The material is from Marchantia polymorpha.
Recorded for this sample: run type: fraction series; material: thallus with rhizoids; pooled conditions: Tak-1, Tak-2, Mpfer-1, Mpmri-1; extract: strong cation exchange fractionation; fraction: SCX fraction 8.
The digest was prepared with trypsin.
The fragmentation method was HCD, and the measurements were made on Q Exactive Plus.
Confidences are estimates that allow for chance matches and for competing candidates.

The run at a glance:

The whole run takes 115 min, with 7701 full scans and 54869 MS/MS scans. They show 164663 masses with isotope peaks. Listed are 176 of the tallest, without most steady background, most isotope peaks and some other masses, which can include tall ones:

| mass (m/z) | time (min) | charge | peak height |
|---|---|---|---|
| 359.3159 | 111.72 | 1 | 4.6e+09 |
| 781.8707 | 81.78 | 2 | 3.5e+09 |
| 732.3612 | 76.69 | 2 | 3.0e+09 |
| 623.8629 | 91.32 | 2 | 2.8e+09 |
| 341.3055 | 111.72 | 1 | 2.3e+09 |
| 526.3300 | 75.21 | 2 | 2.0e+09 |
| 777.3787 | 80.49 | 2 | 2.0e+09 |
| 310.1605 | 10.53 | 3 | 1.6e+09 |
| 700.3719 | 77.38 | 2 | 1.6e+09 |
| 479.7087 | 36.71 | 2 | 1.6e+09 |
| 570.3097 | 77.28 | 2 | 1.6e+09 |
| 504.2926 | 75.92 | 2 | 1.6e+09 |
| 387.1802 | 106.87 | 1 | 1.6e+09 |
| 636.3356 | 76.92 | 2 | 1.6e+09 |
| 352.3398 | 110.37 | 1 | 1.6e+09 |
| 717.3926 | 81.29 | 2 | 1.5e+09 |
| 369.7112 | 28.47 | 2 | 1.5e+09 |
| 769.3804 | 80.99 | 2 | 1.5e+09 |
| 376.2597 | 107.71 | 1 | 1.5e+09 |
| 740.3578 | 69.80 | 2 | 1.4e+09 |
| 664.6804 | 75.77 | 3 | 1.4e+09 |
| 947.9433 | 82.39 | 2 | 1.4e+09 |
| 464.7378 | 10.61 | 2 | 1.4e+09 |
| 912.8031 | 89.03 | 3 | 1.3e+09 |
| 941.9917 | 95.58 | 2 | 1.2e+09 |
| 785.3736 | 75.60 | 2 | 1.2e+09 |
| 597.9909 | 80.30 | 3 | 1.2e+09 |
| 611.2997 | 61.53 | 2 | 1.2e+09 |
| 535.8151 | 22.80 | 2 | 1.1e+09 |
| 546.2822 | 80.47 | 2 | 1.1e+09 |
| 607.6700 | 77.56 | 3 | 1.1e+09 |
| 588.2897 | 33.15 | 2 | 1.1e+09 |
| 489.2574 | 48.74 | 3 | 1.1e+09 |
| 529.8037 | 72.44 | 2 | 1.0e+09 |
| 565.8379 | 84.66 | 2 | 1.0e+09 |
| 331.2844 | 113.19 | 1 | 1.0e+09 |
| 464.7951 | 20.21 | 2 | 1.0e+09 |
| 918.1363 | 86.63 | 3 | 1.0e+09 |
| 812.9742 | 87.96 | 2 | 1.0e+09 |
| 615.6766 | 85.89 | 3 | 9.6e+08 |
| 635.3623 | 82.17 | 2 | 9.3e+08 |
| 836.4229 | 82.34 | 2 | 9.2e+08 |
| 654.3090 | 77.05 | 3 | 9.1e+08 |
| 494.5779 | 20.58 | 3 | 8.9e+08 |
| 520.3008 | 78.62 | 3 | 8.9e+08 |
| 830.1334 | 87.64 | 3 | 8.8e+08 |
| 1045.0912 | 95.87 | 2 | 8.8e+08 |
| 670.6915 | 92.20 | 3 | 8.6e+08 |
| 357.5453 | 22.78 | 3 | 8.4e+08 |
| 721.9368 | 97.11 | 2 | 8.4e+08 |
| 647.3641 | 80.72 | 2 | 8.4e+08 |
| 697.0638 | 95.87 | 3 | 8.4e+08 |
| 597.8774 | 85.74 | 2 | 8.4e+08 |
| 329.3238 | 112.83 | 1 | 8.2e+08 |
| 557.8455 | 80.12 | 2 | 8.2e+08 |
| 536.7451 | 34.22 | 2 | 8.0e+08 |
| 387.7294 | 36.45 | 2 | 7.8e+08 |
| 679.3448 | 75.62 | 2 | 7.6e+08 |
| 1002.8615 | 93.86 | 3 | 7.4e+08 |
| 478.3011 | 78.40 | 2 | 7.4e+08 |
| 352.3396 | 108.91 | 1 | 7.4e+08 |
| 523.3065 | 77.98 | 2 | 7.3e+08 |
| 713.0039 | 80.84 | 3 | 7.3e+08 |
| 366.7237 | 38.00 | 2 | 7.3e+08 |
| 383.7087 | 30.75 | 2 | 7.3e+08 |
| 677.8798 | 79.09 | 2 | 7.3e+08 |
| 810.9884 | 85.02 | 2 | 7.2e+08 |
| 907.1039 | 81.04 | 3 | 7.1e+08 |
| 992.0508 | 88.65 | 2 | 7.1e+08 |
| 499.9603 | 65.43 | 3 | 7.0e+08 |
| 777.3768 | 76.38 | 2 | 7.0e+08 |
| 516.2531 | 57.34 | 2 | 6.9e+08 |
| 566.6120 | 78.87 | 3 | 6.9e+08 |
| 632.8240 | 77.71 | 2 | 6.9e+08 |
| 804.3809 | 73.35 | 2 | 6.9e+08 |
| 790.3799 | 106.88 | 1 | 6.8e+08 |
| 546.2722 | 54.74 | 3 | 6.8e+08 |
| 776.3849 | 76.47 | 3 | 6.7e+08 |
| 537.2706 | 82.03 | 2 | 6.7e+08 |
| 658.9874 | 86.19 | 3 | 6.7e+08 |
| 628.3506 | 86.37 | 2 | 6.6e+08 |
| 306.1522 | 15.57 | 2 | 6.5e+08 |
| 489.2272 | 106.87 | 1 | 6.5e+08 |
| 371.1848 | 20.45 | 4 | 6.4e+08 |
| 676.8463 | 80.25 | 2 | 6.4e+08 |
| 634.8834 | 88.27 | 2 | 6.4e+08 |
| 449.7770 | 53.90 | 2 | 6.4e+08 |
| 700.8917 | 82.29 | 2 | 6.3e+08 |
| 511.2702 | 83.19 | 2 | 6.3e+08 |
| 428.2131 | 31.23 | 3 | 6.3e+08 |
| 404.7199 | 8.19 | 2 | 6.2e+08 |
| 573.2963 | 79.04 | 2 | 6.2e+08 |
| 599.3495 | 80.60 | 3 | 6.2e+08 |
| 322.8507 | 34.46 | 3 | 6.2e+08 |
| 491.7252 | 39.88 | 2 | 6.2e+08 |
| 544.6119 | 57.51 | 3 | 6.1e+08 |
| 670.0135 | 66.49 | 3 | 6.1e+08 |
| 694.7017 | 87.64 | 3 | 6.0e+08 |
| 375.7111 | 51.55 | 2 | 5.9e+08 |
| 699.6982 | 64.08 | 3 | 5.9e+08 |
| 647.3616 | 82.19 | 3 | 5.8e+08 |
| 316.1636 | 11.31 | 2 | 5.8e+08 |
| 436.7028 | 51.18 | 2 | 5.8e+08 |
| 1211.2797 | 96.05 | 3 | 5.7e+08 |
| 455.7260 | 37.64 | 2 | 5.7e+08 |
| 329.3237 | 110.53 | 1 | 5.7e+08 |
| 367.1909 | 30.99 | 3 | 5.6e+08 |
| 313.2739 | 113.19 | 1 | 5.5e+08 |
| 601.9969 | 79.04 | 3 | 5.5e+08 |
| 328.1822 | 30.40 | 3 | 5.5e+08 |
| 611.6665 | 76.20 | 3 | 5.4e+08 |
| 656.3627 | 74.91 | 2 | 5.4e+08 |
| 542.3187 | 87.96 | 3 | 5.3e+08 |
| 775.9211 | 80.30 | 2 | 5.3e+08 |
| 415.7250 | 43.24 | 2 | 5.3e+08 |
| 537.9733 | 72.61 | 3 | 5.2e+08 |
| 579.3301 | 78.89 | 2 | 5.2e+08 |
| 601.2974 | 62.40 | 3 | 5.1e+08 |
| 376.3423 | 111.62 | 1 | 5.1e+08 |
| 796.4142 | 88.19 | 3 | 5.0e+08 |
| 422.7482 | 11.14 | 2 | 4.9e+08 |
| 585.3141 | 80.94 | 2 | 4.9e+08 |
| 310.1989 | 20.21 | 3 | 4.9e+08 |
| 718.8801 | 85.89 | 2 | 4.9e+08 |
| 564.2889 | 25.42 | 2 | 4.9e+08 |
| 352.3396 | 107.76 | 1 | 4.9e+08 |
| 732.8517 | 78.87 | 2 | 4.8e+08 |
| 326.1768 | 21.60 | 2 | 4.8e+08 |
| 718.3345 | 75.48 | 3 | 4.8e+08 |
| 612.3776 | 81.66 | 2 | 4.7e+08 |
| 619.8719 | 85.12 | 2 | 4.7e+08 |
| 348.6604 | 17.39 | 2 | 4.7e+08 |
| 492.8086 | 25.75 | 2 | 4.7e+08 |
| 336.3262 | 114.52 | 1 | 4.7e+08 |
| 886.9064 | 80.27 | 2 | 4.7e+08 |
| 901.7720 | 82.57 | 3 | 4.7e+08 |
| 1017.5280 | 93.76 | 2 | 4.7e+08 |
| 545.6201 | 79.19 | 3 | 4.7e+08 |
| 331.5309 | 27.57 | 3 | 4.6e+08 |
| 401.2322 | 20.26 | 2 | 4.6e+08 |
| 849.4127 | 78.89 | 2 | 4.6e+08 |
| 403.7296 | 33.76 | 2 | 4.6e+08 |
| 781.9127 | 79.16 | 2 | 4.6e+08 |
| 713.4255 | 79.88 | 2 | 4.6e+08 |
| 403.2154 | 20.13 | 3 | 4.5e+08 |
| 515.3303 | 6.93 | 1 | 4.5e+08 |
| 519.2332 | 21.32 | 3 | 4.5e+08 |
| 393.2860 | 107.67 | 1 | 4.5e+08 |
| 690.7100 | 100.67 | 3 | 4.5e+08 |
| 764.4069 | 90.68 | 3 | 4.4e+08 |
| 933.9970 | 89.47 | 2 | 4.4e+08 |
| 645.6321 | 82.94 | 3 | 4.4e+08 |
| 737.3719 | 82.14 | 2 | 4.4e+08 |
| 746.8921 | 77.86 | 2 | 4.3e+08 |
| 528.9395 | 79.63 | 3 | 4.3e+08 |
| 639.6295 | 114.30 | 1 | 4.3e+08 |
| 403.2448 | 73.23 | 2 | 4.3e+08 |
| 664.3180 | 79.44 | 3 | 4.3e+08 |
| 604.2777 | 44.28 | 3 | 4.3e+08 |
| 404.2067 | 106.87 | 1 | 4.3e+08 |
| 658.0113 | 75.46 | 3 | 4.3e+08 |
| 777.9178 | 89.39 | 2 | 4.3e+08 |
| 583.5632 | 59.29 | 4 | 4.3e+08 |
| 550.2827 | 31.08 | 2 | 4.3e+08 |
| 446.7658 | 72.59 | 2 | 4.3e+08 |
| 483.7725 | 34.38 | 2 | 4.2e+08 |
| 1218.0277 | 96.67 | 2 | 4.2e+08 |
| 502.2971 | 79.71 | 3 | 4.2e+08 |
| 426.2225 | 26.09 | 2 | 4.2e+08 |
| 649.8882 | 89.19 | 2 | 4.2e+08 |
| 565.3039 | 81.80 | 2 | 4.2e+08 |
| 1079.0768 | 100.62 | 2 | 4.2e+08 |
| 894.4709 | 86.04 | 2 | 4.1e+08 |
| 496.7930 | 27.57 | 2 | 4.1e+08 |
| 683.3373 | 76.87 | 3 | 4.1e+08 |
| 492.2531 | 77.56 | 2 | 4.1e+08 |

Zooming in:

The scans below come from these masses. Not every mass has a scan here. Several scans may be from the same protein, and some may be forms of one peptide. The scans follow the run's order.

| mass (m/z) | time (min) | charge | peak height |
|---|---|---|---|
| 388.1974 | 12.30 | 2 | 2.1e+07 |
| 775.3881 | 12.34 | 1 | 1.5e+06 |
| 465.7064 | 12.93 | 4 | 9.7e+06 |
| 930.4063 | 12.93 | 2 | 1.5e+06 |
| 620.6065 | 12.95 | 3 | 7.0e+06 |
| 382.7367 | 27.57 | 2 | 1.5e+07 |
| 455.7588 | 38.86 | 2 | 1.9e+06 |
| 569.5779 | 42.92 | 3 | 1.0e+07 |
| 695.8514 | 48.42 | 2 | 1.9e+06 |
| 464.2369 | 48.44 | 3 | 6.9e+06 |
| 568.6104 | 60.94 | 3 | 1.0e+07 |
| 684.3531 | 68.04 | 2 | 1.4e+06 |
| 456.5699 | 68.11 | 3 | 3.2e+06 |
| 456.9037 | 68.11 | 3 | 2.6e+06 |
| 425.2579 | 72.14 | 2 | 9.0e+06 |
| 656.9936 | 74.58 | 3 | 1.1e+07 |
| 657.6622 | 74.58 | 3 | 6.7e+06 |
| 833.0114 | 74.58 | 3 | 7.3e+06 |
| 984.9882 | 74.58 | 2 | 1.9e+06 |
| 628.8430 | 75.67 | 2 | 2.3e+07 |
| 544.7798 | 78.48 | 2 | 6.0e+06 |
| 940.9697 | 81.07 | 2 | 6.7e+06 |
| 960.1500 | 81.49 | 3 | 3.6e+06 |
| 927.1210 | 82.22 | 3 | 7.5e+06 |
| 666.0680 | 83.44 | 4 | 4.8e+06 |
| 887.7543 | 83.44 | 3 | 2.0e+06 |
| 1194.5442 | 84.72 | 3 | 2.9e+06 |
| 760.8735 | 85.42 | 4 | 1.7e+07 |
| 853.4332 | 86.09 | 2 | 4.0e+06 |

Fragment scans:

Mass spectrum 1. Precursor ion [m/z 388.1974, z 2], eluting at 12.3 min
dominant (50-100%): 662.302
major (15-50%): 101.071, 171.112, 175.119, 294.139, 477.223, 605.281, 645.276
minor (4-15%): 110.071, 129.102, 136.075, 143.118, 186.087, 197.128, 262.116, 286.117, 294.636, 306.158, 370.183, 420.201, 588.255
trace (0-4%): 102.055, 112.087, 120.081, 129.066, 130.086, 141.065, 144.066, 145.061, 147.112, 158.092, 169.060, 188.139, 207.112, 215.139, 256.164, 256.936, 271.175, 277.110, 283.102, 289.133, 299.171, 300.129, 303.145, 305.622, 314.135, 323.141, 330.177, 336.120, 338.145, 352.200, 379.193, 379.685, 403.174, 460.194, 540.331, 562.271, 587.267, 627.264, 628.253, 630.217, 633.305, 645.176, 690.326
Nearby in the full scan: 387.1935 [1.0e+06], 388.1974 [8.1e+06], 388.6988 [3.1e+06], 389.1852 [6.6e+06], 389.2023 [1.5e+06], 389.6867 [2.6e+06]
Rank 1: LGQGNMR, confident, 99%
From: Bulb-type lectin domain-containing protein (AXG93_2923s1010, A0A176W3V3)
Fragment ions: imm(Q) = 101.071 | imm(R-17) = 112.087 | a2 = 143.118 | y1-17 = 158.092 | b2 = 171.112 | y1 = 175.119 | internal GQ = 186.087 | a3 = 271.175 | y2-17 = 289.133 | b3 = 299.171 | internal QGN = 300.129 | y5^2+ = 303.145 | y2 = 306.158 | y6-17^2+ = 323.141 | p-18^2+ = 379.193 | p-17^2+ = 379.685 | y3-17 = 403.174 | y3 = 420.201 | y4-17 = 460.194 | y4 = 477.223 | y5-17 = 588.255 | y5 = 605.281 | y6-17 = 645.276 | y6 = 662.302

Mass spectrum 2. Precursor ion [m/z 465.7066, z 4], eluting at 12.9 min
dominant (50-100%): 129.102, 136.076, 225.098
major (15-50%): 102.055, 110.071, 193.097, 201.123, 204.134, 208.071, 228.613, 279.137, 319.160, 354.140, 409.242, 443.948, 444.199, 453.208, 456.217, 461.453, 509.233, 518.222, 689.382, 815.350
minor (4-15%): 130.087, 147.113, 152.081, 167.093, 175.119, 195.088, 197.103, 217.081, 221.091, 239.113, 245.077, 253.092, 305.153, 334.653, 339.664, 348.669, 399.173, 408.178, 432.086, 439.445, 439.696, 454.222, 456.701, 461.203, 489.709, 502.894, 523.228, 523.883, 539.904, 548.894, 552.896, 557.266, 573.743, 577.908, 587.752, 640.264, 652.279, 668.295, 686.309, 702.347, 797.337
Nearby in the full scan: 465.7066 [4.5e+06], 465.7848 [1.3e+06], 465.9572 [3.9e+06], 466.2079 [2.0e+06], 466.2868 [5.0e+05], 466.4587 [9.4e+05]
Rank 1: SHEVKDEGYEETHDGK, confident, 99%
From: Serine/threonine-protein phosphatase 5 (AXG93_1040s1220, A0A176VES9)
Fragment ions: imm(E) = 102.055 | imm(H) = 110.071 | y1-18 = 129.102 | y1-17 = 130.087 | imm(Y) = 136.076 | y1 = 147.113 | internal GY-28 = 193.097 | a2 = 197.103 | y2 = 204.134 | internal DE-28 = 217.081 | internal GY = 221.091 | b2 = 225.098 | y4^2+ = 228.613 | internal TH = 239.113 | internal DE = 245.077 | internal HD = 253.092 | y5^2+ = 279.137 | y3 = 319.160 | y6-18^2+ = 334.653 | b6-18^2+ = 339.664 | b6^2+ = 348.669 | b3 = 354.140 | y7-18^2+ = 399.173 | y7^2+ = 408.178 | y15^4+ = 443.948 | y15^4+ M+1 = 444.199 | b4 = 453.208 | y4 = 456.217 | p-18^4+ = 461.203 | p-17^4+ = 461.453 | y8^2+ = 489.709 | y13^3+ = 502.894 | y9^2+ = 518.222 | b9^2+ = 523.228 | b14^3+ = 552.896 | y5 = 557.266 | y10-18^2+ = 573.743 | b10^2+ = 587.752 | b11^2+ = 652.279 | y6-18 = 668.295 | y6 = 686.309 | y7-18 = 797.337 | y7 = 815.350

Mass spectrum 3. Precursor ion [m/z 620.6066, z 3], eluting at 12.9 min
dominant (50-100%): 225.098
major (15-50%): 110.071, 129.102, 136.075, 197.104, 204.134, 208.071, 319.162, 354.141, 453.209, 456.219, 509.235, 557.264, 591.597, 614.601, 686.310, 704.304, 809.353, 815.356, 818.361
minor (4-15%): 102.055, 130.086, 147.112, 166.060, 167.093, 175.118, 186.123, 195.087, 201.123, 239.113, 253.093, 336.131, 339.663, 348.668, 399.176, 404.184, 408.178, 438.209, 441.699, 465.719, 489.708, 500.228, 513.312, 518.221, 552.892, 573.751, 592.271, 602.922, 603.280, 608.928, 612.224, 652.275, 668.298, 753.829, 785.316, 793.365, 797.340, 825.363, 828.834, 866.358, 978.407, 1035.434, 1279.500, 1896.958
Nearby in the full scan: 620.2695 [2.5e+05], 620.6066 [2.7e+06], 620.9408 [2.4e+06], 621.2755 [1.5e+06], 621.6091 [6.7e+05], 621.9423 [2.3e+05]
Same neutral mass as scan 2, at another charge and at about the same time. Shared peaks include that scan's y3, y4, y5, y6, y7, y7^2+, y8^2+ and y9^2+.
Rank 1: SHEVKDEGYEETHDGK, confident, 99%
From: Serine/threonine-protein phosphatase 5 (AXG93_1040s1220, A0A176VES9)
Fragment ions: imm(E) = 102.055 | imm(H) = 110.071 | y1-18 = 129.102 | y1-17 = 130.086 | imm(Y) = 136.075 | y1 = 147.112 | y2-18 = 186.123 | a2 = 197.104 | y2 = 204.134 | b2 = 225.098 | internal TH = 239.113 | internal HD = 253.093 | y3 = 319.162 | b3-18 = 336.131 | b6-18^2+ = 339.663 | b6^2+ = 348.668 | b3 = 354.141 | y7-18^2+ = 399.176 | b7-18^2+ = 404.184 | y7^2+ = 408.178 | y4-18 = 438.209 | b8^2+ = 441.699 | b4 = 453.209 | y4 = 456.219 | y8^2+ = 489.708 | y9^2+ = 518.221 | y5 = 557.264 | y15^3+ = 591.597 | p-18^3+ = 614.601 | b11^2+ = 652.275 | y6-18 = 668.298 | y6 = 686.310 | y12^2+ = 704.304 | y13^2+ = 753.829 | y7-18 = 797.340 | y14-18^2+ = 809.353 | y7 = 815.356 | y14^2+ = 818.361 | b7 = 825.363 | b14^2+ = 828.834 | y8 = 978.407 | y9 = 1035.434 | y11 = 1279.500

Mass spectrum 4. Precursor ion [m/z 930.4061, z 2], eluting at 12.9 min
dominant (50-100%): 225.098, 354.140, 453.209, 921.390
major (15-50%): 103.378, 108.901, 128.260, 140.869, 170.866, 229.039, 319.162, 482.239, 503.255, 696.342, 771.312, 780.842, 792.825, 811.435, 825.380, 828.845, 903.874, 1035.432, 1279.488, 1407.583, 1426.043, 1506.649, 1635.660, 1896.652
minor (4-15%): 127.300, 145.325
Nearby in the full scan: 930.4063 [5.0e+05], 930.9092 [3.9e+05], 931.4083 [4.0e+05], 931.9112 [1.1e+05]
Same neutral mass as scan 3, in a different charge state and at about the same time. Shared peaks include that scan's b2, b3, b4, b7, b14^2+, y3, y9 and y11.
Rank 1: SHEVKDEGYEETHDGK, confident, 99%
From: Serine/threonine-protein phosphatase 5 (AXG93_1040s1220, A0A176VES9)
Fragment ions: b2 = 225.098 | y3 = 319.162 | b3 = 354.140 | b4 = 453.209 | b6 = 696.342 | b7 = 825.380 | b14^2+ = 828.845 | p-18^2+ = 921.390 | y9 = 1035.432 | y11 = 1279.488 | y12 = 1407.583 | y13 = 1506.649

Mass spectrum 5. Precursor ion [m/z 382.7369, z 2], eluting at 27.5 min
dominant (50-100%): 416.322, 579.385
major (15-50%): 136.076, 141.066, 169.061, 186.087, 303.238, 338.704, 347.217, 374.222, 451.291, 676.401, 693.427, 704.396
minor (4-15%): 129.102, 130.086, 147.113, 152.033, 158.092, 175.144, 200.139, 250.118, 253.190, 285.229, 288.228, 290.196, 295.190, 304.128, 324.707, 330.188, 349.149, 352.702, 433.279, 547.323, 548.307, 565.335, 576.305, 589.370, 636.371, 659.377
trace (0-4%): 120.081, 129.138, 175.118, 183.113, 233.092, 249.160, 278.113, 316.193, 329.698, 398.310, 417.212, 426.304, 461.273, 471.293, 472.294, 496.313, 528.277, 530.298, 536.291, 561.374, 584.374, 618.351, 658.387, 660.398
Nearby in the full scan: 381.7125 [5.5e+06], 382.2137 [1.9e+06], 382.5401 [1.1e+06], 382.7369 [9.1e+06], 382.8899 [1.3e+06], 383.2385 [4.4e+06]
Rank 1: unidentified

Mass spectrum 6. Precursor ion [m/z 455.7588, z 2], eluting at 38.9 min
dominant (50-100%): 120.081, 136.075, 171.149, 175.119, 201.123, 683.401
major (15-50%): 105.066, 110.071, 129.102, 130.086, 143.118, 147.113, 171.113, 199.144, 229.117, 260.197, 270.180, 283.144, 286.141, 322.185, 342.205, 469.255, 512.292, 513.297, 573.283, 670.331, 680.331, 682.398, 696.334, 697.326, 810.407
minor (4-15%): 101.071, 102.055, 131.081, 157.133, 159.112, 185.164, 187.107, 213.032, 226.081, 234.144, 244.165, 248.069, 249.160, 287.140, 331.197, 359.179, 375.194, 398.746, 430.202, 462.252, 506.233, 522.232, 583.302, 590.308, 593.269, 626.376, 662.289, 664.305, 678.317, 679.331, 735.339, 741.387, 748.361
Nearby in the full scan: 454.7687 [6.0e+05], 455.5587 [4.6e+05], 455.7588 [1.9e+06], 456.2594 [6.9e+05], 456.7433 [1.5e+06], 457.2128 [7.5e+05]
Rank 1: DLGITHVR, probable, 90%
From: a variant or close relative of Bulb-type lectin domain-containing protein (AXG93_2923s1010, A0A176W3V3)
Fragment ions: imm(H) = 110.071 | y1 = 175.119 | a2 = 201.123 | b2 = 229.117 | b3 = 286.141 | y4 = 512.292 | y6 = 682.398

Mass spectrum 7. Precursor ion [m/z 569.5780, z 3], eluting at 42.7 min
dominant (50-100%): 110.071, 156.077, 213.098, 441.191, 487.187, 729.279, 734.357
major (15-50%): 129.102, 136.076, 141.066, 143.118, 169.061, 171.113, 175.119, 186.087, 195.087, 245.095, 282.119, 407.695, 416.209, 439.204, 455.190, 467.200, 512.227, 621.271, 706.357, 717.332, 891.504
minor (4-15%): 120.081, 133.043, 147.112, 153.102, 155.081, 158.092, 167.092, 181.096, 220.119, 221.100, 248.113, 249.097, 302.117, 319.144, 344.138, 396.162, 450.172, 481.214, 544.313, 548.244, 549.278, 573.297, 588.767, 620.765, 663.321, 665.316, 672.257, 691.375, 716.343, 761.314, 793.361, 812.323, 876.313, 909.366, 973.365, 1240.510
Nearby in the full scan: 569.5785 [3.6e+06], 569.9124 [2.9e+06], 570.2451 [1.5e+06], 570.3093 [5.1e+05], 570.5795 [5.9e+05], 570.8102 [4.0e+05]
Rank 1: none found

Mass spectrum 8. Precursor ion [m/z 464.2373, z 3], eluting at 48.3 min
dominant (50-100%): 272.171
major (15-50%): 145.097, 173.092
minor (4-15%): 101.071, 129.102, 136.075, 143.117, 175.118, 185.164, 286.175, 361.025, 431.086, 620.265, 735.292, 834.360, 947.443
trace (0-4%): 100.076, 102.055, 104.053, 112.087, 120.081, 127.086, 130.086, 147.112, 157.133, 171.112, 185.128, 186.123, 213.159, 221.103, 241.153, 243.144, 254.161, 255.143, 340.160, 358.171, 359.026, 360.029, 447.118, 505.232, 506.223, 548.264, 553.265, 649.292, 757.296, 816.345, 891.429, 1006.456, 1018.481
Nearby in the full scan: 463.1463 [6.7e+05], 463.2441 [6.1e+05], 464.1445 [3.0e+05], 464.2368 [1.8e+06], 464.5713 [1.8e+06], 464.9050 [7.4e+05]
Rank 1: TALVDGGKFDDPR, confident, 99%
From: LHC-related protein (Mp_1g17030, A0AAF6AR29)
Fragment ions: imm(R-17) = 112.087 | imm(F) = 120.081 | a2 = 145.097 | internal AL-28 = 157.133 | b2 = 173.092 | y1 = 175.118 | internal AL = 185.128 | internal LV-28 = 185.164 | internal GK = 186.123 | internal LV = 213.159 | internal GGK = 243.144 | y2-18 = 254.161 | y2-17 = 255.143 | y2 = 272.171 | b3 = 286.175 | internal DGGK = 358.171 | internal KFDD = 506.223 | y10^2+ = 553.265 | y5 = 649.292 | y8 = 891.429 | y9 = 1006.456

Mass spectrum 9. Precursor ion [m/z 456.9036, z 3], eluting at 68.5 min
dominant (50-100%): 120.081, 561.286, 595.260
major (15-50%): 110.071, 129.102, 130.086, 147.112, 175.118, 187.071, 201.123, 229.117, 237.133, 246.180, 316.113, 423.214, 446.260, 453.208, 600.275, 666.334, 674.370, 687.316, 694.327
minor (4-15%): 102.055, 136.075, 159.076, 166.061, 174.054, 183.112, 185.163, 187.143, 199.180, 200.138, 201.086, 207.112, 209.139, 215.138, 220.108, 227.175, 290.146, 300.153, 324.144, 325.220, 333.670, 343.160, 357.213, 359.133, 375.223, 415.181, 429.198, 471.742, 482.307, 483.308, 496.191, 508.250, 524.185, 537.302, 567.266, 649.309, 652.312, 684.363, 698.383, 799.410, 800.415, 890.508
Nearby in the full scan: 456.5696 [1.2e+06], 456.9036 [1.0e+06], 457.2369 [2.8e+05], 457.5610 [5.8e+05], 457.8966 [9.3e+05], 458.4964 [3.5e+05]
Rank 1: VHWDGVIDAEVK via the M+1 peak, confident, 99%
From: LHC-related protein (Mp_1g17030, A0AAF6AR29)
Fragment ions: imm(E) = 102.055 | imm(H) = 110.071 | y1-18 = 129.102 | y1-17 = 130.086 | y1 = 147.112 | internal DA-28 = 159.076 | internal DA = 187.071 | internal AE = 201.086 | internal ID-28 = 201.123 | a2 = 209.139 | internal ID = 229.117 | b2 = 237.133 | y2 = 246.180 | internal IDA = 300.153 | internal DAE = 316.113 | internal HW = 324.144 | y3-18 = 357.213 | internal WDG = 359.133 | y3 = 375.223 | internal DAEV = 415.181 | b3 = 423.214 | internal IDAE = 429.198 | y4 = 446.260 | internal HWDG = 496.191 | y5 = 561.286 | a5 = 567.266 | b5 = 595.260 | a6 = 666.334 | y6 = 674.370 | b6 = 694.327

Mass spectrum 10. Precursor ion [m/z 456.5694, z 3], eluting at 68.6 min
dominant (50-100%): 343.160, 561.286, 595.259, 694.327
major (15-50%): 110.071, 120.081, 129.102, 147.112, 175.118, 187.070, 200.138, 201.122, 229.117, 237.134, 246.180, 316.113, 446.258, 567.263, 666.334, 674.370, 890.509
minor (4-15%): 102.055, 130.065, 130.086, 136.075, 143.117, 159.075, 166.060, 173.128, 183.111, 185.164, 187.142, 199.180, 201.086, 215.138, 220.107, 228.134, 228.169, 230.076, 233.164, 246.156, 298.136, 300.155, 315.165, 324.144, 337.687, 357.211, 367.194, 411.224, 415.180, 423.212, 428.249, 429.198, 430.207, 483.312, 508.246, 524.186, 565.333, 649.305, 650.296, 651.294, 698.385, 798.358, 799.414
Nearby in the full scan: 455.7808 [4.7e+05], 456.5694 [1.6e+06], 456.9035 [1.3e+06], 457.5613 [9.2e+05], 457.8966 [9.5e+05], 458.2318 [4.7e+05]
Rank 1: VHWDGVIDAEVK, confident, 99%
From: LHC-related protein (Mp_1g17030, A0AAF6AR29)
Fragment ions: imm(E) = 102.055 | imm(H) = 110.071 | y1-18 = 129.102 | y1-17 = 130.086 | y1 = 147.112 | internal DA-28 = 159.075 | internal DA = 187.070 | internal AE = 201.086 | internal ID-28 = 201.122 | y2-18 = 228.169 | internal ID = 229.117 | b2 = 237.134 | y2 = 246.180 | b5^2+ = 298.136 | internal IDA = 300.155 | internal DAE = 316.113 | internal HW = 324.144 | y6^2+ = 337.687 | y3-18 = 357.211 | internal DAEV = 415.180 | b3 = 423.212 | y4-18 = 428.249 | internal IDAE = 429.198 | y4 = 446.258 | y5 = 561.286 | a5 = 567.263 | b5 = 595.259 | a6 = 666.334 | y6 = 674.370 | b6 = 694.327

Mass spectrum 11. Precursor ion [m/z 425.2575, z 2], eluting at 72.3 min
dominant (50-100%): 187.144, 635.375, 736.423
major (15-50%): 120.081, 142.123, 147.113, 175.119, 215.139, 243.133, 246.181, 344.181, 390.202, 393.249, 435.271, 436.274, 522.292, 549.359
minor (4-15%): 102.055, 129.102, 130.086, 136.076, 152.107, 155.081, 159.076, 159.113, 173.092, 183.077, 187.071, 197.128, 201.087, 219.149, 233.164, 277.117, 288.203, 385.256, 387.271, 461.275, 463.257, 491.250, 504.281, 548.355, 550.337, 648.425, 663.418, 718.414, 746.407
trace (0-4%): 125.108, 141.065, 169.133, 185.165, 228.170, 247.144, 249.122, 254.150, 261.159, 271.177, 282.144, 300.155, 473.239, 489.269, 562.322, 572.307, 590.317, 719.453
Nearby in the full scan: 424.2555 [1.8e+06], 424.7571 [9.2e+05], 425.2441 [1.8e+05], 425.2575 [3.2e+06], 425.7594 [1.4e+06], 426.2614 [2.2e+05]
Rank 1: ITLEFVK, confident, 99%
From: Serine/threonine-protein phosphatase 5 (AXG93_1040s1220, A0A176VES9)
Fragment ions: imm(E) = 102.055 | imm(F) = 120.081 | y1-18 = 129.102 | y1-17 = 130.086 | y1 = 147.113 | a2 = 187.144 | b2-18 = 197.128 | b2 = 215.139 | internal FV-28 = 219.149 | y2-18 = 228.170 | internal LE = 243.133 | y2 = 246.181 | internal FV = 247.144 | internal EF-28 = 249.122 | internal EF = 277.117 | internal TLE = 344.181 | internal LEF = 390.202 | y3 = 393.249 | internal LEFV = 489.269 | internal TLEF = 491.250 | y4-18 = 504.281 | y4 = 522.292 | y5 = 635.375 | y6-18 = 718.414 | y6 = 736.423

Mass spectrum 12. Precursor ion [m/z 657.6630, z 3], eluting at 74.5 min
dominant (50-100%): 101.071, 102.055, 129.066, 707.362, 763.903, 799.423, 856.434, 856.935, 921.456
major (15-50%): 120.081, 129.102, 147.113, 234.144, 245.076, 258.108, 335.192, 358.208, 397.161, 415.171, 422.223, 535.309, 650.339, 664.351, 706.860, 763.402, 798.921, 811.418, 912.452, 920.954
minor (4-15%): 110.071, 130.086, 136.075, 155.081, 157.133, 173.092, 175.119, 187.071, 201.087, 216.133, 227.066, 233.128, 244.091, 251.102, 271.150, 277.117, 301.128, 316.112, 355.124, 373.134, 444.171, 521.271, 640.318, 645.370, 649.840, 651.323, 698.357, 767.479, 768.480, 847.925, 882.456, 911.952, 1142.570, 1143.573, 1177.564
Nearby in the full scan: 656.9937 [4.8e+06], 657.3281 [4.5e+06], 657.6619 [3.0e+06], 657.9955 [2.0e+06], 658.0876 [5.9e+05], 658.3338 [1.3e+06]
Rank 1: GAEDALNRPYAFELSTSK via the M+2 peak, confident, 99%
From: PH domain-containing protein (AXG93_2528s1470, A0A176WQ84)
Fragment ions: a2 = 101.071 | imm(E) = 102.055 | imm(F) = 120.081 | b2 = 129.066 | y1-18 = 129.102 | y1-17 = 130.086 | imm(Y) = 136.075 | y1 = 147.113 | internal AE-28 = 173.092 | internal DA = 187.071 | internal AE = 201.087 | y2-18 = 216.133 | internal ED-18 = 227.066 | y2 = 234.144 | internal ED = 245.076 | b3 = 258.108 | internal NR = 271.150 | internal FE = 277.117 | internal AED = 316.112 | y3 = 335.192 | b4-18 = 355.124 | b4 = 373.134 | y4 = 422.223 | b5 = 444.171 | y5 = 535.309 | y11^2+ = 649.840 | y11^2+ M+1 = 650.339 | p-17^3+ = 651.323 | y6 = 664.351 | y12^2+ = 706.860 | y12^2+ M+1 = 707.362 | y13^2+ = 763.402 | y13^2+ M+1 = 763.903 | y14^2+ = 798.921 | y14^2+ M+1 = 799.423 | y7 = 811.418 | y15-17^2+ = 847.925 | y15^2+ = 856.434 | y15^2+ M+1 = 856.935 | y8 = 882.456 | y16^2+ = 920.954 | y16^2+ M+1 = 921.456 | y10 = 1142.570 | y10 M+1 = 1143.573

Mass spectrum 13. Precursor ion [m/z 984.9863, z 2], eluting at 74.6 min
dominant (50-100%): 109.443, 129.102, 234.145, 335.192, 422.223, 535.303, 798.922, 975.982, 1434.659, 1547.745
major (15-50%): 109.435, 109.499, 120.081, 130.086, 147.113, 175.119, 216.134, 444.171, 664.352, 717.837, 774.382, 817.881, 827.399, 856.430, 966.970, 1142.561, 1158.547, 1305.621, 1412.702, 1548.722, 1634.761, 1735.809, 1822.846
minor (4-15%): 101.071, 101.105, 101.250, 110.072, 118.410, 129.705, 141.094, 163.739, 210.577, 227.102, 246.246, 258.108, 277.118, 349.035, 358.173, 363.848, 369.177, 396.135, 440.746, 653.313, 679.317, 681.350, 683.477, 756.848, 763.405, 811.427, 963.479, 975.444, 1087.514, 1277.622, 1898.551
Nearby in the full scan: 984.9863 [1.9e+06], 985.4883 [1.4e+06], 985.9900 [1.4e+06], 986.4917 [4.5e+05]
Rank 1: GAEDALNRPYAFELSTSK, confident, 99%
From: PH domain-containing protein (AXG93_2528s1470, A0A176WQ84)
Fragment ions: a2 = 101.071 | imm(F) = 120.081 | y1-18 = 129.102 | y1-17 = 130.086 | y1 = 147.113 | y2-18 = 216.134 | y2 = 234.145 | b3 = 258.108 | internal FE = 277.118 | y3 = 335.192 | y4 = 422.223 | b5 = 444.171 | y5 = 535.303 | b12^2+ = 653.313 | y6 = 664.352 | b13^2+ = 717.837 | y13^2+ = 763.405 | b14^2+ = 774.382 | y14^2+ = 798.922 | y7 = 811.427 | b15^2+ = 817.881 | b8 = 827.399 | y15^2+ = 856.430 | p-18^2+ = 975.982 | b10 = 1087.514 | y10 = 1142.561 | b11 = 1158.547 | a12 = 1277.622 | b12 = 1305.621 | y12 = 1412.702 | b13 = 1434.659 | b14 = 1547.745 | b15 = 1634.761 | b16 = 1735.809 | b17 = 1822.846

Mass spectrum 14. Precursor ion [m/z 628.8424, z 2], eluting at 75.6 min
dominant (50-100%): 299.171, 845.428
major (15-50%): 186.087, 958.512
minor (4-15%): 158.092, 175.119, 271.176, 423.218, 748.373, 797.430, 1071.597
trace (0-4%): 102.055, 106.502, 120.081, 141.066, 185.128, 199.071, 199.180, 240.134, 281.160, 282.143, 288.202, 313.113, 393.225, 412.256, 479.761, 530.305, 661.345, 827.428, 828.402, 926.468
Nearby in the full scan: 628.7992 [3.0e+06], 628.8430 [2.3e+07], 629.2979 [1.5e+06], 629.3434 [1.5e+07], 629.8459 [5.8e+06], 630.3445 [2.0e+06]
Rank 1: NALLPSMQNLR, confident, 99%
From: Bulb-type lectin domain-containing protein (AXG93_2923s1010, A0A176W3V3)
Fragment ions: a2 = 158.092 | y1 = 175.119 | internal AL = 185.128 | b2 = 186.087 | a3 = 271.176 | b3-18 = 281.160 | b3-17 = 282.143 | y2 = 288.202 | b3 = 299.171 | b4 = 412.256 | y7^2+ = 423.218 | y8^2+ = 479.761 | y4 = 530.305 | y5 = 661.345 | y6 = 748.373 | y7-17 = 828.402 | y7 = 845.428 | y8 = 958.512 | y9 = 1071.597

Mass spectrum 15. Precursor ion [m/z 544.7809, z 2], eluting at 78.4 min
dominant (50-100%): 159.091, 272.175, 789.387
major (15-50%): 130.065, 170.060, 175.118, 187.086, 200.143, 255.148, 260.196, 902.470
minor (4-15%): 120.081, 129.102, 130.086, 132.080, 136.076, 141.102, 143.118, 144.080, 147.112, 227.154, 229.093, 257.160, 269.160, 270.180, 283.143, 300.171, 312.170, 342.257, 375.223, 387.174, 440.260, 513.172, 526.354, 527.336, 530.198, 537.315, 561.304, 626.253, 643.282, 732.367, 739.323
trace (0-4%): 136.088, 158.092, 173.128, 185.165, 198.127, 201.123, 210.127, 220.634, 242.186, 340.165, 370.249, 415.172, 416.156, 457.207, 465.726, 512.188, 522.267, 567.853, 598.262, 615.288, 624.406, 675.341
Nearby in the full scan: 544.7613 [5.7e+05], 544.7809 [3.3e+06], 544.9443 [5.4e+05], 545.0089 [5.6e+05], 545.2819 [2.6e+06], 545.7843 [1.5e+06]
Rank 1: WIGGNWDLK, confident, 99%
From: LHC-related protein (Mp_1g17030, A0AAF6AR29)
Fragment ions: y1-18 = 129.102 | y1-17 = 130.086 | y1 = 147.112 | imm(W) = 159.091 | internal GGN = 229.093 | y2-18 = 242.186 | y2 = 260.196 | a2 = 272.175 | b2 = 300.171 | y3 = 375.223 | internal GGNW = 415.172 | internal NWD = 416.156 | y4 = 561.304 | y5 = 675.341 | y6 = 732.367 | y7 = 789.387 | y8 = 902.470

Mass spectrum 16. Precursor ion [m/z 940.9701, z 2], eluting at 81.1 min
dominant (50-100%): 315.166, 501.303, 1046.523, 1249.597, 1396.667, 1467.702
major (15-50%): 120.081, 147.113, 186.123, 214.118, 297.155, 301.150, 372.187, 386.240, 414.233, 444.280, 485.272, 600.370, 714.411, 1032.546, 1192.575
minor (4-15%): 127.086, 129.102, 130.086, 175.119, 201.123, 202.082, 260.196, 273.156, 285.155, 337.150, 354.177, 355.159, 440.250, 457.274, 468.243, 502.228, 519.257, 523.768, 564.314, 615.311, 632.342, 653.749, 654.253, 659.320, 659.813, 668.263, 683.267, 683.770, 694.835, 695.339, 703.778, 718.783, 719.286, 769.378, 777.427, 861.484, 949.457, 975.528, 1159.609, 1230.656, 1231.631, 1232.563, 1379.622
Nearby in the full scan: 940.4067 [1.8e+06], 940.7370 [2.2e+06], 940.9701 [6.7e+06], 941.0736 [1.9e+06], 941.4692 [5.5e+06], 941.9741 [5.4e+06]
Rank 1: ISNVAFGC[+57.0215]GNFNVGPSLK, confident, 99%
From: Peptidase A1 domain-containing protein (AXG93_4280s1230, A0A176WNB7)
Fragment ions: imm(F) = 120.081 | y1-18 = 129.102 | y1-17 = 130.086 | y1 = 147.113 | internal NV-28 = 186.123 | b2 = 201.123 | internal SN = 202.082 | internal NV = 214.118 | y2 = 260.196 | internal NVA = 285.155 | b3-18 = 297.155 | internal SNV = 301.150 | b3 = 315.166 | internal SNVA = 372.187 | a4 = 386.240 | b4 = 414.233 | y4 = 444.280 | a5 = 457.274 | b5-17 = 468.243 | b5 = 485.272 | y5 = 501.303 | y6 = 600.370 | b6-17 = 615.311 | b6 = 632.342 | y7 = 714.411 | y8 = 861.484 | y9 = 975.528 | y10 = 1032.546 | y11 = 1192.575 | y12-17 = 1232.563 | y12 = 1249.597 | y13 = 1396.667 | y14 = 1467.702

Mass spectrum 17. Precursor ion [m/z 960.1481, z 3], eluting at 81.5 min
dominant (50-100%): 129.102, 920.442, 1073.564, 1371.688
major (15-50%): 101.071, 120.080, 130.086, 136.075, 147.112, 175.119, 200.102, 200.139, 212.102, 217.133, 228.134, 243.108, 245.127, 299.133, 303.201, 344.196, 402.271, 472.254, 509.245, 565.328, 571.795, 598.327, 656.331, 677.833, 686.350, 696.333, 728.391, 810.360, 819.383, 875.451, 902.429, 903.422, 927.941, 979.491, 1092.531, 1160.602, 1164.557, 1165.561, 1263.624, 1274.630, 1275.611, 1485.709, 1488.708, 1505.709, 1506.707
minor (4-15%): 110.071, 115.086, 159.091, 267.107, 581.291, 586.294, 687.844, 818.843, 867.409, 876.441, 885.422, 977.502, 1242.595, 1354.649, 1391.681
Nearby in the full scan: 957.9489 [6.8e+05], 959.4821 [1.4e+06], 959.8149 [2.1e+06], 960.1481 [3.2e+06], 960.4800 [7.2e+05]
Rank 1: AKEQAQYTPFVQNPNSPTFYYVGVK via the M+2 peak, probable, 85%; else AKEQAQYTPFVQN[+0.9840]PNSPTFYYVGVK via the M+1 peak, unlikely, 15%
From: Peptidase A1 domain-containing protein (AXG93_4280s1230, A0A176WNB7)
Fragment ions for the first candidate: imm(Q) = 101.071 | imm(F) = 120.080 | y1-18 = 129.102 | y1-17 = 130.086 | imm(Y) = 136.075 | y1 = 147.112 | internal QA = 200.102 | b2 = 200.139 | internal NP = 212.102 | internal PF-28 = 217.133 | internal VQ = 228.134 | internal QN = 243.108 | internal PF = 245.127 | internal PNS = 299.133 | y3 = 303.201 | internal PFV = 344.196 | y4 = 402.271 | internal PFVQ = 472.254 | b9^2+ = 509.245 | y5 = 565.328 | y10-18^2+ = 571.795 | internal PFVQN = 586.294 | b6 = 656.331 | y12-17^2+ = 677.833 | y12^2+ = 686.350 | b12-17^2+ = 687.844 | b12^2+ = 696.333 | y6 = 728.391 | b7 = 819.383 | y7 = 875.451 | b16^2+ = 902.429 | b8-17 = 903.422 | b8 = 920.442 | y9 = 1073.564 | y10 = 1160.602 | b10 = 1164.557 | b10 M+1 = 1165.561 | b11 = 1263.624 | y11 = 1274.630 | y12-17 = 1354.649 | y12 = 1371.688 | b12 = 1391.681 | y13 = 1485.709 | b13-17 = 1488.708 | b13 = 1505.709 | b13 M+1 = 1506.707

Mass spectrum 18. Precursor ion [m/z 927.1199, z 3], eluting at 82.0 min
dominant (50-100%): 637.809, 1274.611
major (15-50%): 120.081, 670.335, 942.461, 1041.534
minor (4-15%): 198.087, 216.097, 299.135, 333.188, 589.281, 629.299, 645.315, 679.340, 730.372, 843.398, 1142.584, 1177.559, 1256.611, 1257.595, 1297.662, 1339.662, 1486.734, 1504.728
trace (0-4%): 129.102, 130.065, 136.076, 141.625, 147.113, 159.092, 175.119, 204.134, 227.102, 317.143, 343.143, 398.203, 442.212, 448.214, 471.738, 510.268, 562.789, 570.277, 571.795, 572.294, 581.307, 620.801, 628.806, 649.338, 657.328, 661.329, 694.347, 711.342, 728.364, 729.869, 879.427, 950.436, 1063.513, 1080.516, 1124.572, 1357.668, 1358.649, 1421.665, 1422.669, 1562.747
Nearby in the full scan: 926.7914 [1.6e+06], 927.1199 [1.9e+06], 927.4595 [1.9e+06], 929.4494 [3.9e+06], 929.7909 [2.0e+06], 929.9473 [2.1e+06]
Rank 1: VTTAHAFDVVTNTFPPSNGQFVDTGR via the M+1 peak, confident, 99%
From: Bulb-type lectin domain-containing protein (AXG93_2923s1010, A0A176W3V3)
Fragment ions: imm(F) = 120.081 | y1 = 175.119 | y4-17^2+ = 216.097 | internal PSN = 299.135 | internal TNT = 317.143 | y3 = 333.188 | y4 = 448.214 | b9^2+ = 471.738 | b5 = 510.268 | b11-18^2+ = 562.789 | b11^2+ = 571.795 | b11^2+ M+1 = 572.294 | b6 = 581.307 | y11^2+ = 589.281 | b12^2+ = 628.806 | y12-17^2+ = 629.299 | y12^2+ = 637.809 | b13-18^2+ = 670.335 | b13^2+ = 679.340 | y6 = 694.347 | y13^2+ = 711.342 | b7 = 728.364 | b8 = 843.398 | y8 = 879.427 | b9 = 942.461 | b10 = 1041.534 | y10 = 1080.516 | b11-18 = 1124.572 | b11 = 1142.584 | y11 = 1177.559 | b12 = 1256.611 | y12-17 = 1257.595 | y12 = 1274.611 | b13-18 = 1339.662 | b13 = 1357.668 | y13 = 1421.665 | y13 M+1 = 1422.669 | b14-18 = 1486.734 | b14 = 1504.728

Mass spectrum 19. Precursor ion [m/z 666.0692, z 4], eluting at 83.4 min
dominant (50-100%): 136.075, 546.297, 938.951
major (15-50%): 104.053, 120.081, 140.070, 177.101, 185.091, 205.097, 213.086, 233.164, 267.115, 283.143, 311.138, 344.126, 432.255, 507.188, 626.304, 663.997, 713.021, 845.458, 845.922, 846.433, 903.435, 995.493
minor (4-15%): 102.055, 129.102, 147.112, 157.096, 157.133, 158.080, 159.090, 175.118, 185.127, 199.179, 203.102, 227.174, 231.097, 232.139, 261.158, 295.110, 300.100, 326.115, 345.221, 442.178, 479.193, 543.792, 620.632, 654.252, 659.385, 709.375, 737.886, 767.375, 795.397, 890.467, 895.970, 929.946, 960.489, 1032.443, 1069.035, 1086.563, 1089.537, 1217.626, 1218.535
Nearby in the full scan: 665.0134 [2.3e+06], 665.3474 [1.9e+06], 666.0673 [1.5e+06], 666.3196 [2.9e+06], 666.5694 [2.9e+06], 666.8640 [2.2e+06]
Rank 1: ETMYFIADTDKEKEDWINSIGR, confident, 99%
From: PH domain-containing protein (AXG93_2528s1470, A0A176WQ84)
Fragment ions: a1 = 102.055 | imm(M) = 104.053 | imm(F) = 120.081 | imm(Y) = 136.075 | internal IA-28 = 157.133 | imm(W) = 159.090 | y1 = 175.118 | internal IA = 185.127 | a2 = 203.102 | b2-18 = 213.086 | b2 = 231.097 | y2 = 232.139 | internal FI-28 = 233.164 | internal FI = 261.158 | internal MY-28 = 267.115 | internal YF-28 = 283.143 | internal MY = 295.110 | internal YF = 311.138 | b3-18 = 344.126 | y3 = 345.221 | y4 = 432.255 | internal MYF = 442.178 | b4-18 = 507.188 | y5 = 546.297 | y16^3+ = 626.304 | b5-18 = 654.252 | y6 = 659.385 | y17^3+ = 663.997 | y18^3+ = 713.021 | y12^2+ = 737.886 | y19^3+ = 767.375 | y13^2+ = 795.397 | y7 = 845.458 | y14^2+ = 845.922 | y15^2+ = 903.435 | y16-18^2+ = 929.946 | y16^2+ = 938.951 | y8 = 960.489 | y17^2+ = 995.493 | y18^2+ = 1069.035 | y9 = 1089.537 | y10 = 1217.626

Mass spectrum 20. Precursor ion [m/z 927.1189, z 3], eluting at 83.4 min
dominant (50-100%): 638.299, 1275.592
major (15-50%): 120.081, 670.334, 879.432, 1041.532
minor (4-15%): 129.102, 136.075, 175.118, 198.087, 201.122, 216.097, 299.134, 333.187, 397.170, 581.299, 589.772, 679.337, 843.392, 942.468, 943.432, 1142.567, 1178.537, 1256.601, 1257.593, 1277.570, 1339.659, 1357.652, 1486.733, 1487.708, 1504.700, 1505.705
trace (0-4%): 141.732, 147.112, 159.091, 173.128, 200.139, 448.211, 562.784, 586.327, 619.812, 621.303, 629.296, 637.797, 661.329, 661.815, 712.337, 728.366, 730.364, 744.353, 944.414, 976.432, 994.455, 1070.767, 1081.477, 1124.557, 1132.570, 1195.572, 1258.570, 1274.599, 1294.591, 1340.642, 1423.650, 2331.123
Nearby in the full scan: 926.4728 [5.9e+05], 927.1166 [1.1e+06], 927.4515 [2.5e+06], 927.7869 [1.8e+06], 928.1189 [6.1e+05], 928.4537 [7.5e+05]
Rank 1: VTTAHAFDVVTNTFPPSN[+0.9840]GQFVDTGR, confident, 99%
From: Bulb-type lectin domain-containing protein (AXG93_2923s1010, A0A176W3V3)
Fragment ions: imm(F) = 120.081 | a2 = 173.128 | y1 = 175.118 | b2 = 201.122 | y4-17^2+ = 216.097 | y3 = 333.187 | internal PPSN[+0.9840] = 397.170 | y4 = 448.211 | b11-18^2+ = 562.784 | b6 = 581.299 | y11^2+ = 589.772 | b12-18^2+ = 619.812 | y12-18^2+ = 629.296 | y12^2+ = 638.299 | b13-18^2+ = 670.334 | b13^2+ = 679.337 | b7 = 728.366 | b14-17^2+ = 744.353 | b8 = 843.392 | y8 = 879.432 | b9 = 942.468 | y9-18 = 976.432 | y9 = 994.455 | b10 = 1041.532 | y10 = 1081.477 | b11-18 = 1124.557 | b11 = 1142.567 | y11 = 1178.537 | y12-18 = 1257.593 | y12-17 = 1258.570 | b24^2+ = 1274.599 | y12 = 1275.592 | b25-17^2+ = 1294.591 | b13-18 = 1339.659 | y25^2+ = 1340.642 | b13 = 1357.652 | b14-18 = 1486.733 | b14-17 = 1487.708 | y14-18 = 1505.705

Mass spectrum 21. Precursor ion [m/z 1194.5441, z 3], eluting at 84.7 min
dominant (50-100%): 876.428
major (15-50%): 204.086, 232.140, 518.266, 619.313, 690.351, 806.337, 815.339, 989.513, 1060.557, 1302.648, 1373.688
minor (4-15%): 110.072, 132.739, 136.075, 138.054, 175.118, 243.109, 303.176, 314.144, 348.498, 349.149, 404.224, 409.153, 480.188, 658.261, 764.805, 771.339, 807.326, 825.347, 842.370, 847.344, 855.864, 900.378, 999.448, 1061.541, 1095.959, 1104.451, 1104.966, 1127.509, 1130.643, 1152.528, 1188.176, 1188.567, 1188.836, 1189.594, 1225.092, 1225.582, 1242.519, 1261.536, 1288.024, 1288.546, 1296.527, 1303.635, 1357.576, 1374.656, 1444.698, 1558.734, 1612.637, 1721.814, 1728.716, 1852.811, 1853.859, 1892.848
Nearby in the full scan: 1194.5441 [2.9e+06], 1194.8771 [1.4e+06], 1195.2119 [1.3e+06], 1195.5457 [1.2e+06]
Rank 1: NDGAHYIEVQDDGNTVMYNAANQAIWATNTAGR via the M+1 peak, probable, 90%
From: Bulb-type lectin domain-containing protein (AXG93_2923s1010, A0A176W3V3)
Fragment ions: imm(H) = 110.072 | imm(Y) = 136.075 | y1 = 175.118 | y2 = 232.140 | internal NQ = 243.109 | y3 = 303.176 | internal ANQ = 314.144 | internal YNA = 349.149 | y4 = 404.224 | internal MYN = 409.153 | internal MYNA = 480.188 | y5 = 518.266 | y6 = 619.313 | b6 = 658.261 | y7 = 690.351 | b7 = 771.339 | b15-18^2+ = 806.337 | b15^2+ = 815.339 | b16-18^2+ = 855.864 | y8 = 876.428 | b8 = 900.378 | y9 = 989.513 | b9 = 999.448 | y10 = 1060.557 | b20-17^2+ = 1095.959 | b10 = 1127.509 | y12 = 1302.648 | y13 = 1373.688 | b15-17 = 1612.637 | y16 = 1721.814

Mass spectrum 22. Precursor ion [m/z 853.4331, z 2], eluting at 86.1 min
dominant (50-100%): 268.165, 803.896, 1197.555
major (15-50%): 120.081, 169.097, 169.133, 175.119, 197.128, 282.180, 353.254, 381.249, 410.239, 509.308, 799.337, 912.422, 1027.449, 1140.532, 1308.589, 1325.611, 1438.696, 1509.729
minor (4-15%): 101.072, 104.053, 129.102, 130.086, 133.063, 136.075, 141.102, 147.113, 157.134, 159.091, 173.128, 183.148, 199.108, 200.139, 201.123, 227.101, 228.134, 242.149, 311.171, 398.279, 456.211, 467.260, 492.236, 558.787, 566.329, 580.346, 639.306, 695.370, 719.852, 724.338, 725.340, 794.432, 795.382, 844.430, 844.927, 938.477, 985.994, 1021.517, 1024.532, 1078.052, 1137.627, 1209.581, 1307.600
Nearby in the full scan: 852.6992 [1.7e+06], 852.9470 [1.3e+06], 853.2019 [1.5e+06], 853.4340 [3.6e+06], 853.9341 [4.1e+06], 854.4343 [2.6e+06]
Rank 1: VPALQGLDLC[+57.0215]FSTER, confident, 99%
From: Peptidase A1 domain-containing protein (AXG93_4280s1230, A0A176WNB7)
Fragment ions: imm(Q) = 101.072 | imm(F) = 120.081 | internal PA-28 = 141.102 | internal PA = 169.097 | a2 = 169.133 | y1 = 175.119 | b2 = 197.128 | internal LQ = 242.149 | b3 = 268.165 | internal PAL = 282.180 | a4 = 353.254 | b4 = 381.249 | internal PALQ = 410.239 | internal PALQG = 467.260 | y4 = 492.236 | b5 = 509.308 | b6 = 566.329 | internal PALQGL = 580.346 | y5 = 639.306 | y12^2+ = 719.852 | b8 = 794.432 | y14-17^2+ = 795.382 | y6 = 799.337 | y14^2+ = 803.896 | p-18^2+ = 844.430 | p-18^2+ M+1 = 844.927 | y7 = 912.422 | y8 = 1027.449 | y9 = 1140.532 | y10 = 1197.555 | y11-18 = 1307.600 | y11-17 = 1308.589 | y11 = 1325.611 | y12 = 1438.696 | y13 = 1509.729

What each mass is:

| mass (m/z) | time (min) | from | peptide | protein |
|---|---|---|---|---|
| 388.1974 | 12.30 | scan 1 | LGQGNMR | Bulb-type lectin domain-containing protein (A0A176W3V3) |
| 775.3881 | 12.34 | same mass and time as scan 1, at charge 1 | LGQGNMR | Bulb-type lectin domain-containing protein (A0A176W3V3) |
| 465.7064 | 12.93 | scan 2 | SHEVKDEGYEETHDGK | Serine/threonine-protein phosphatase 5 (A0A176VES9) |
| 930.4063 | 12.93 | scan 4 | SHEVKDEGYEETHDGK | Serine/threonine-protein phosphatase 5 (A0A176VES9) |
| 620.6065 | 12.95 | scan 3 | SHEVKDEGYEETHDGK | Serine/threonine-protein phosphatase 5 (A0A176VES9) |
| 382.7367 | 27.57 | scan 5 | unassigned | - |
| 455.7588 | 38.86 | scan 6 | DLGITHVR | a variant or close relative of Bulb-type lectin domain-containing protein (A0A176W3V3) |
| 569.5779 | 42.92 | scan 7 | unassigned | - |
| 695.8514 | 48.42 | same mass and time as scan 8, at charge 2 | TALVDGGKFDDPR | LHC-related protein (A0AAF6AR29) |
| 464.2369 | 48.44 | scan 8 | TALVDGGKFDDPR | LHC-related protein (A0AAF6AR29) |
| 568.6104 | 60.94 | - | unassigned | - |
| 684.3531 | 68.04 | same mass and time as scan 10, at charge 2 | VHWDGVIDAEVK | LHC-related protein (A0AAF6AR29) |
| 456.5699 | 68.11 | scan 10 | VHWDGVIDAEVK | LHC-related protein (A0AAF6AR29) |
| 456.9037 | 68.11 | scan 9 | VHWDGVIDAEVK via the M+1 peak | LHC-related protein (A0AAF6AR29) |
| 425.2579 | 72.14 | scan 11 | ITLEFVK | Serine/threonine-protein phosphatase 5 (A0A176VES9) |
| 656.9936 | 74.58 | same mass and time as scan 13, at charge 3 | GAEDALNRPYAFELSTSK | PH domain-containing protein (A0A176WQ84) |
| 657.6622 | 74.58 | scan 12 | GAEDALNRPYAFELSTSK via the M+2 peak | PH domain-containing protein (A0A176WQ84) |
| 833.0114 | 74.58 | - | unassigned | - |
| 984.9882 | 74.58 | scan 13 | GAEDALNRPYAFELSTSK | PH domain-containing protein (A0A176WQ84) |
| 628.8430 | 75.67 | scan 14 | NALLPSMQNLR | Bulb-type lectin domain-containing protein (A0A176W3V3) |
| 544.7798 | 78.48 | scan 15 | WIGGNWDLK | LHC-related protein (A0AAF6AR29) |
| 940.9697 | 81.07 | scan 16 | ISNVAFGC[+57.0215]GNFNVGPSLK | Peptidase A1 domain-containing protein (A0A176WNB7) |
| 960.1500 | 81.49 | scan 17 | AKEQAQYTPFVQNPNSPTFYYVGVK via the M+2 peak | Peptidase A1 domain-containing protein (A0A176WNB7) |
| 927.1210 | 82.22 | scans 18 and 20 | VTTAHAFDVVTNTFPPSNGQFVDTGR via the M+1 peak | Bulb-type lectin domain-containing protein (A0A176W3V3) |
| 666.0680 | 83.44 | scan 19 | ETMYFIADTDKEKEDWINSIGR | PH domain-containing protein (A0A176WQ84) |
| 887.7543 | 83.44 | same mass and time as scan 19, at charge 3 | ETMYFIADTDKEKEDWINSIGR | PH domain-containing protein (A0A176WQ84) |
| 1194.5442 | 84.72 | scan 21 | NDGAHYIEVQDDGNTVMYNAANQAIWATNTAGR via the M+1 peak | Bulb-type lectin domain-containing protein (A0A176W3V3) |
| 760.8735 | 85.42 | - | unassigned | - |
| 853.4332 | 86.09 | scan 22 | VPALQGLDLC[+57.0215]FSTER | Peptidase A1 domain-containing protein (A0A176WNB7) |

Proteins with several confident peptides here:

- Scans 1, 6, 14, 18, 20 and 21: 5 peptides of Bulb-type lectin domain-containing protein (AXG93_2923s1010, A0A176W3V3) or of its close relatives.
- Scans 2, 3, 4 and 11: 2 peptides of Serine/threonine-protein phosphatase 5 (AXG93_1040s1220, A0A176VES9). These scans cover residues 171-177 and 411-426 of its 483 residues.
- Scans 8, 9, 10 and 15: 3 peptides of LHC-related protein (Mp_1g17030, A0AAF6AR29). These scans cover residues 141-162 and 170-181 of its 308 residues.
- Scans 12, 13 and 19: 2 peptides of PH domain-containing protein (AXG93_2528s1470, A0A176WQ84). These scans cover residues 285-324 of its 350 residues.
- Scans 16, 17 and 22: 3 peptides of Peptidase A1 domain-containing protein (AXG93_4280s1230, A0A176WNB7). These scans cover residues 327-344, 397-421 and 481-495 of its 575 residues.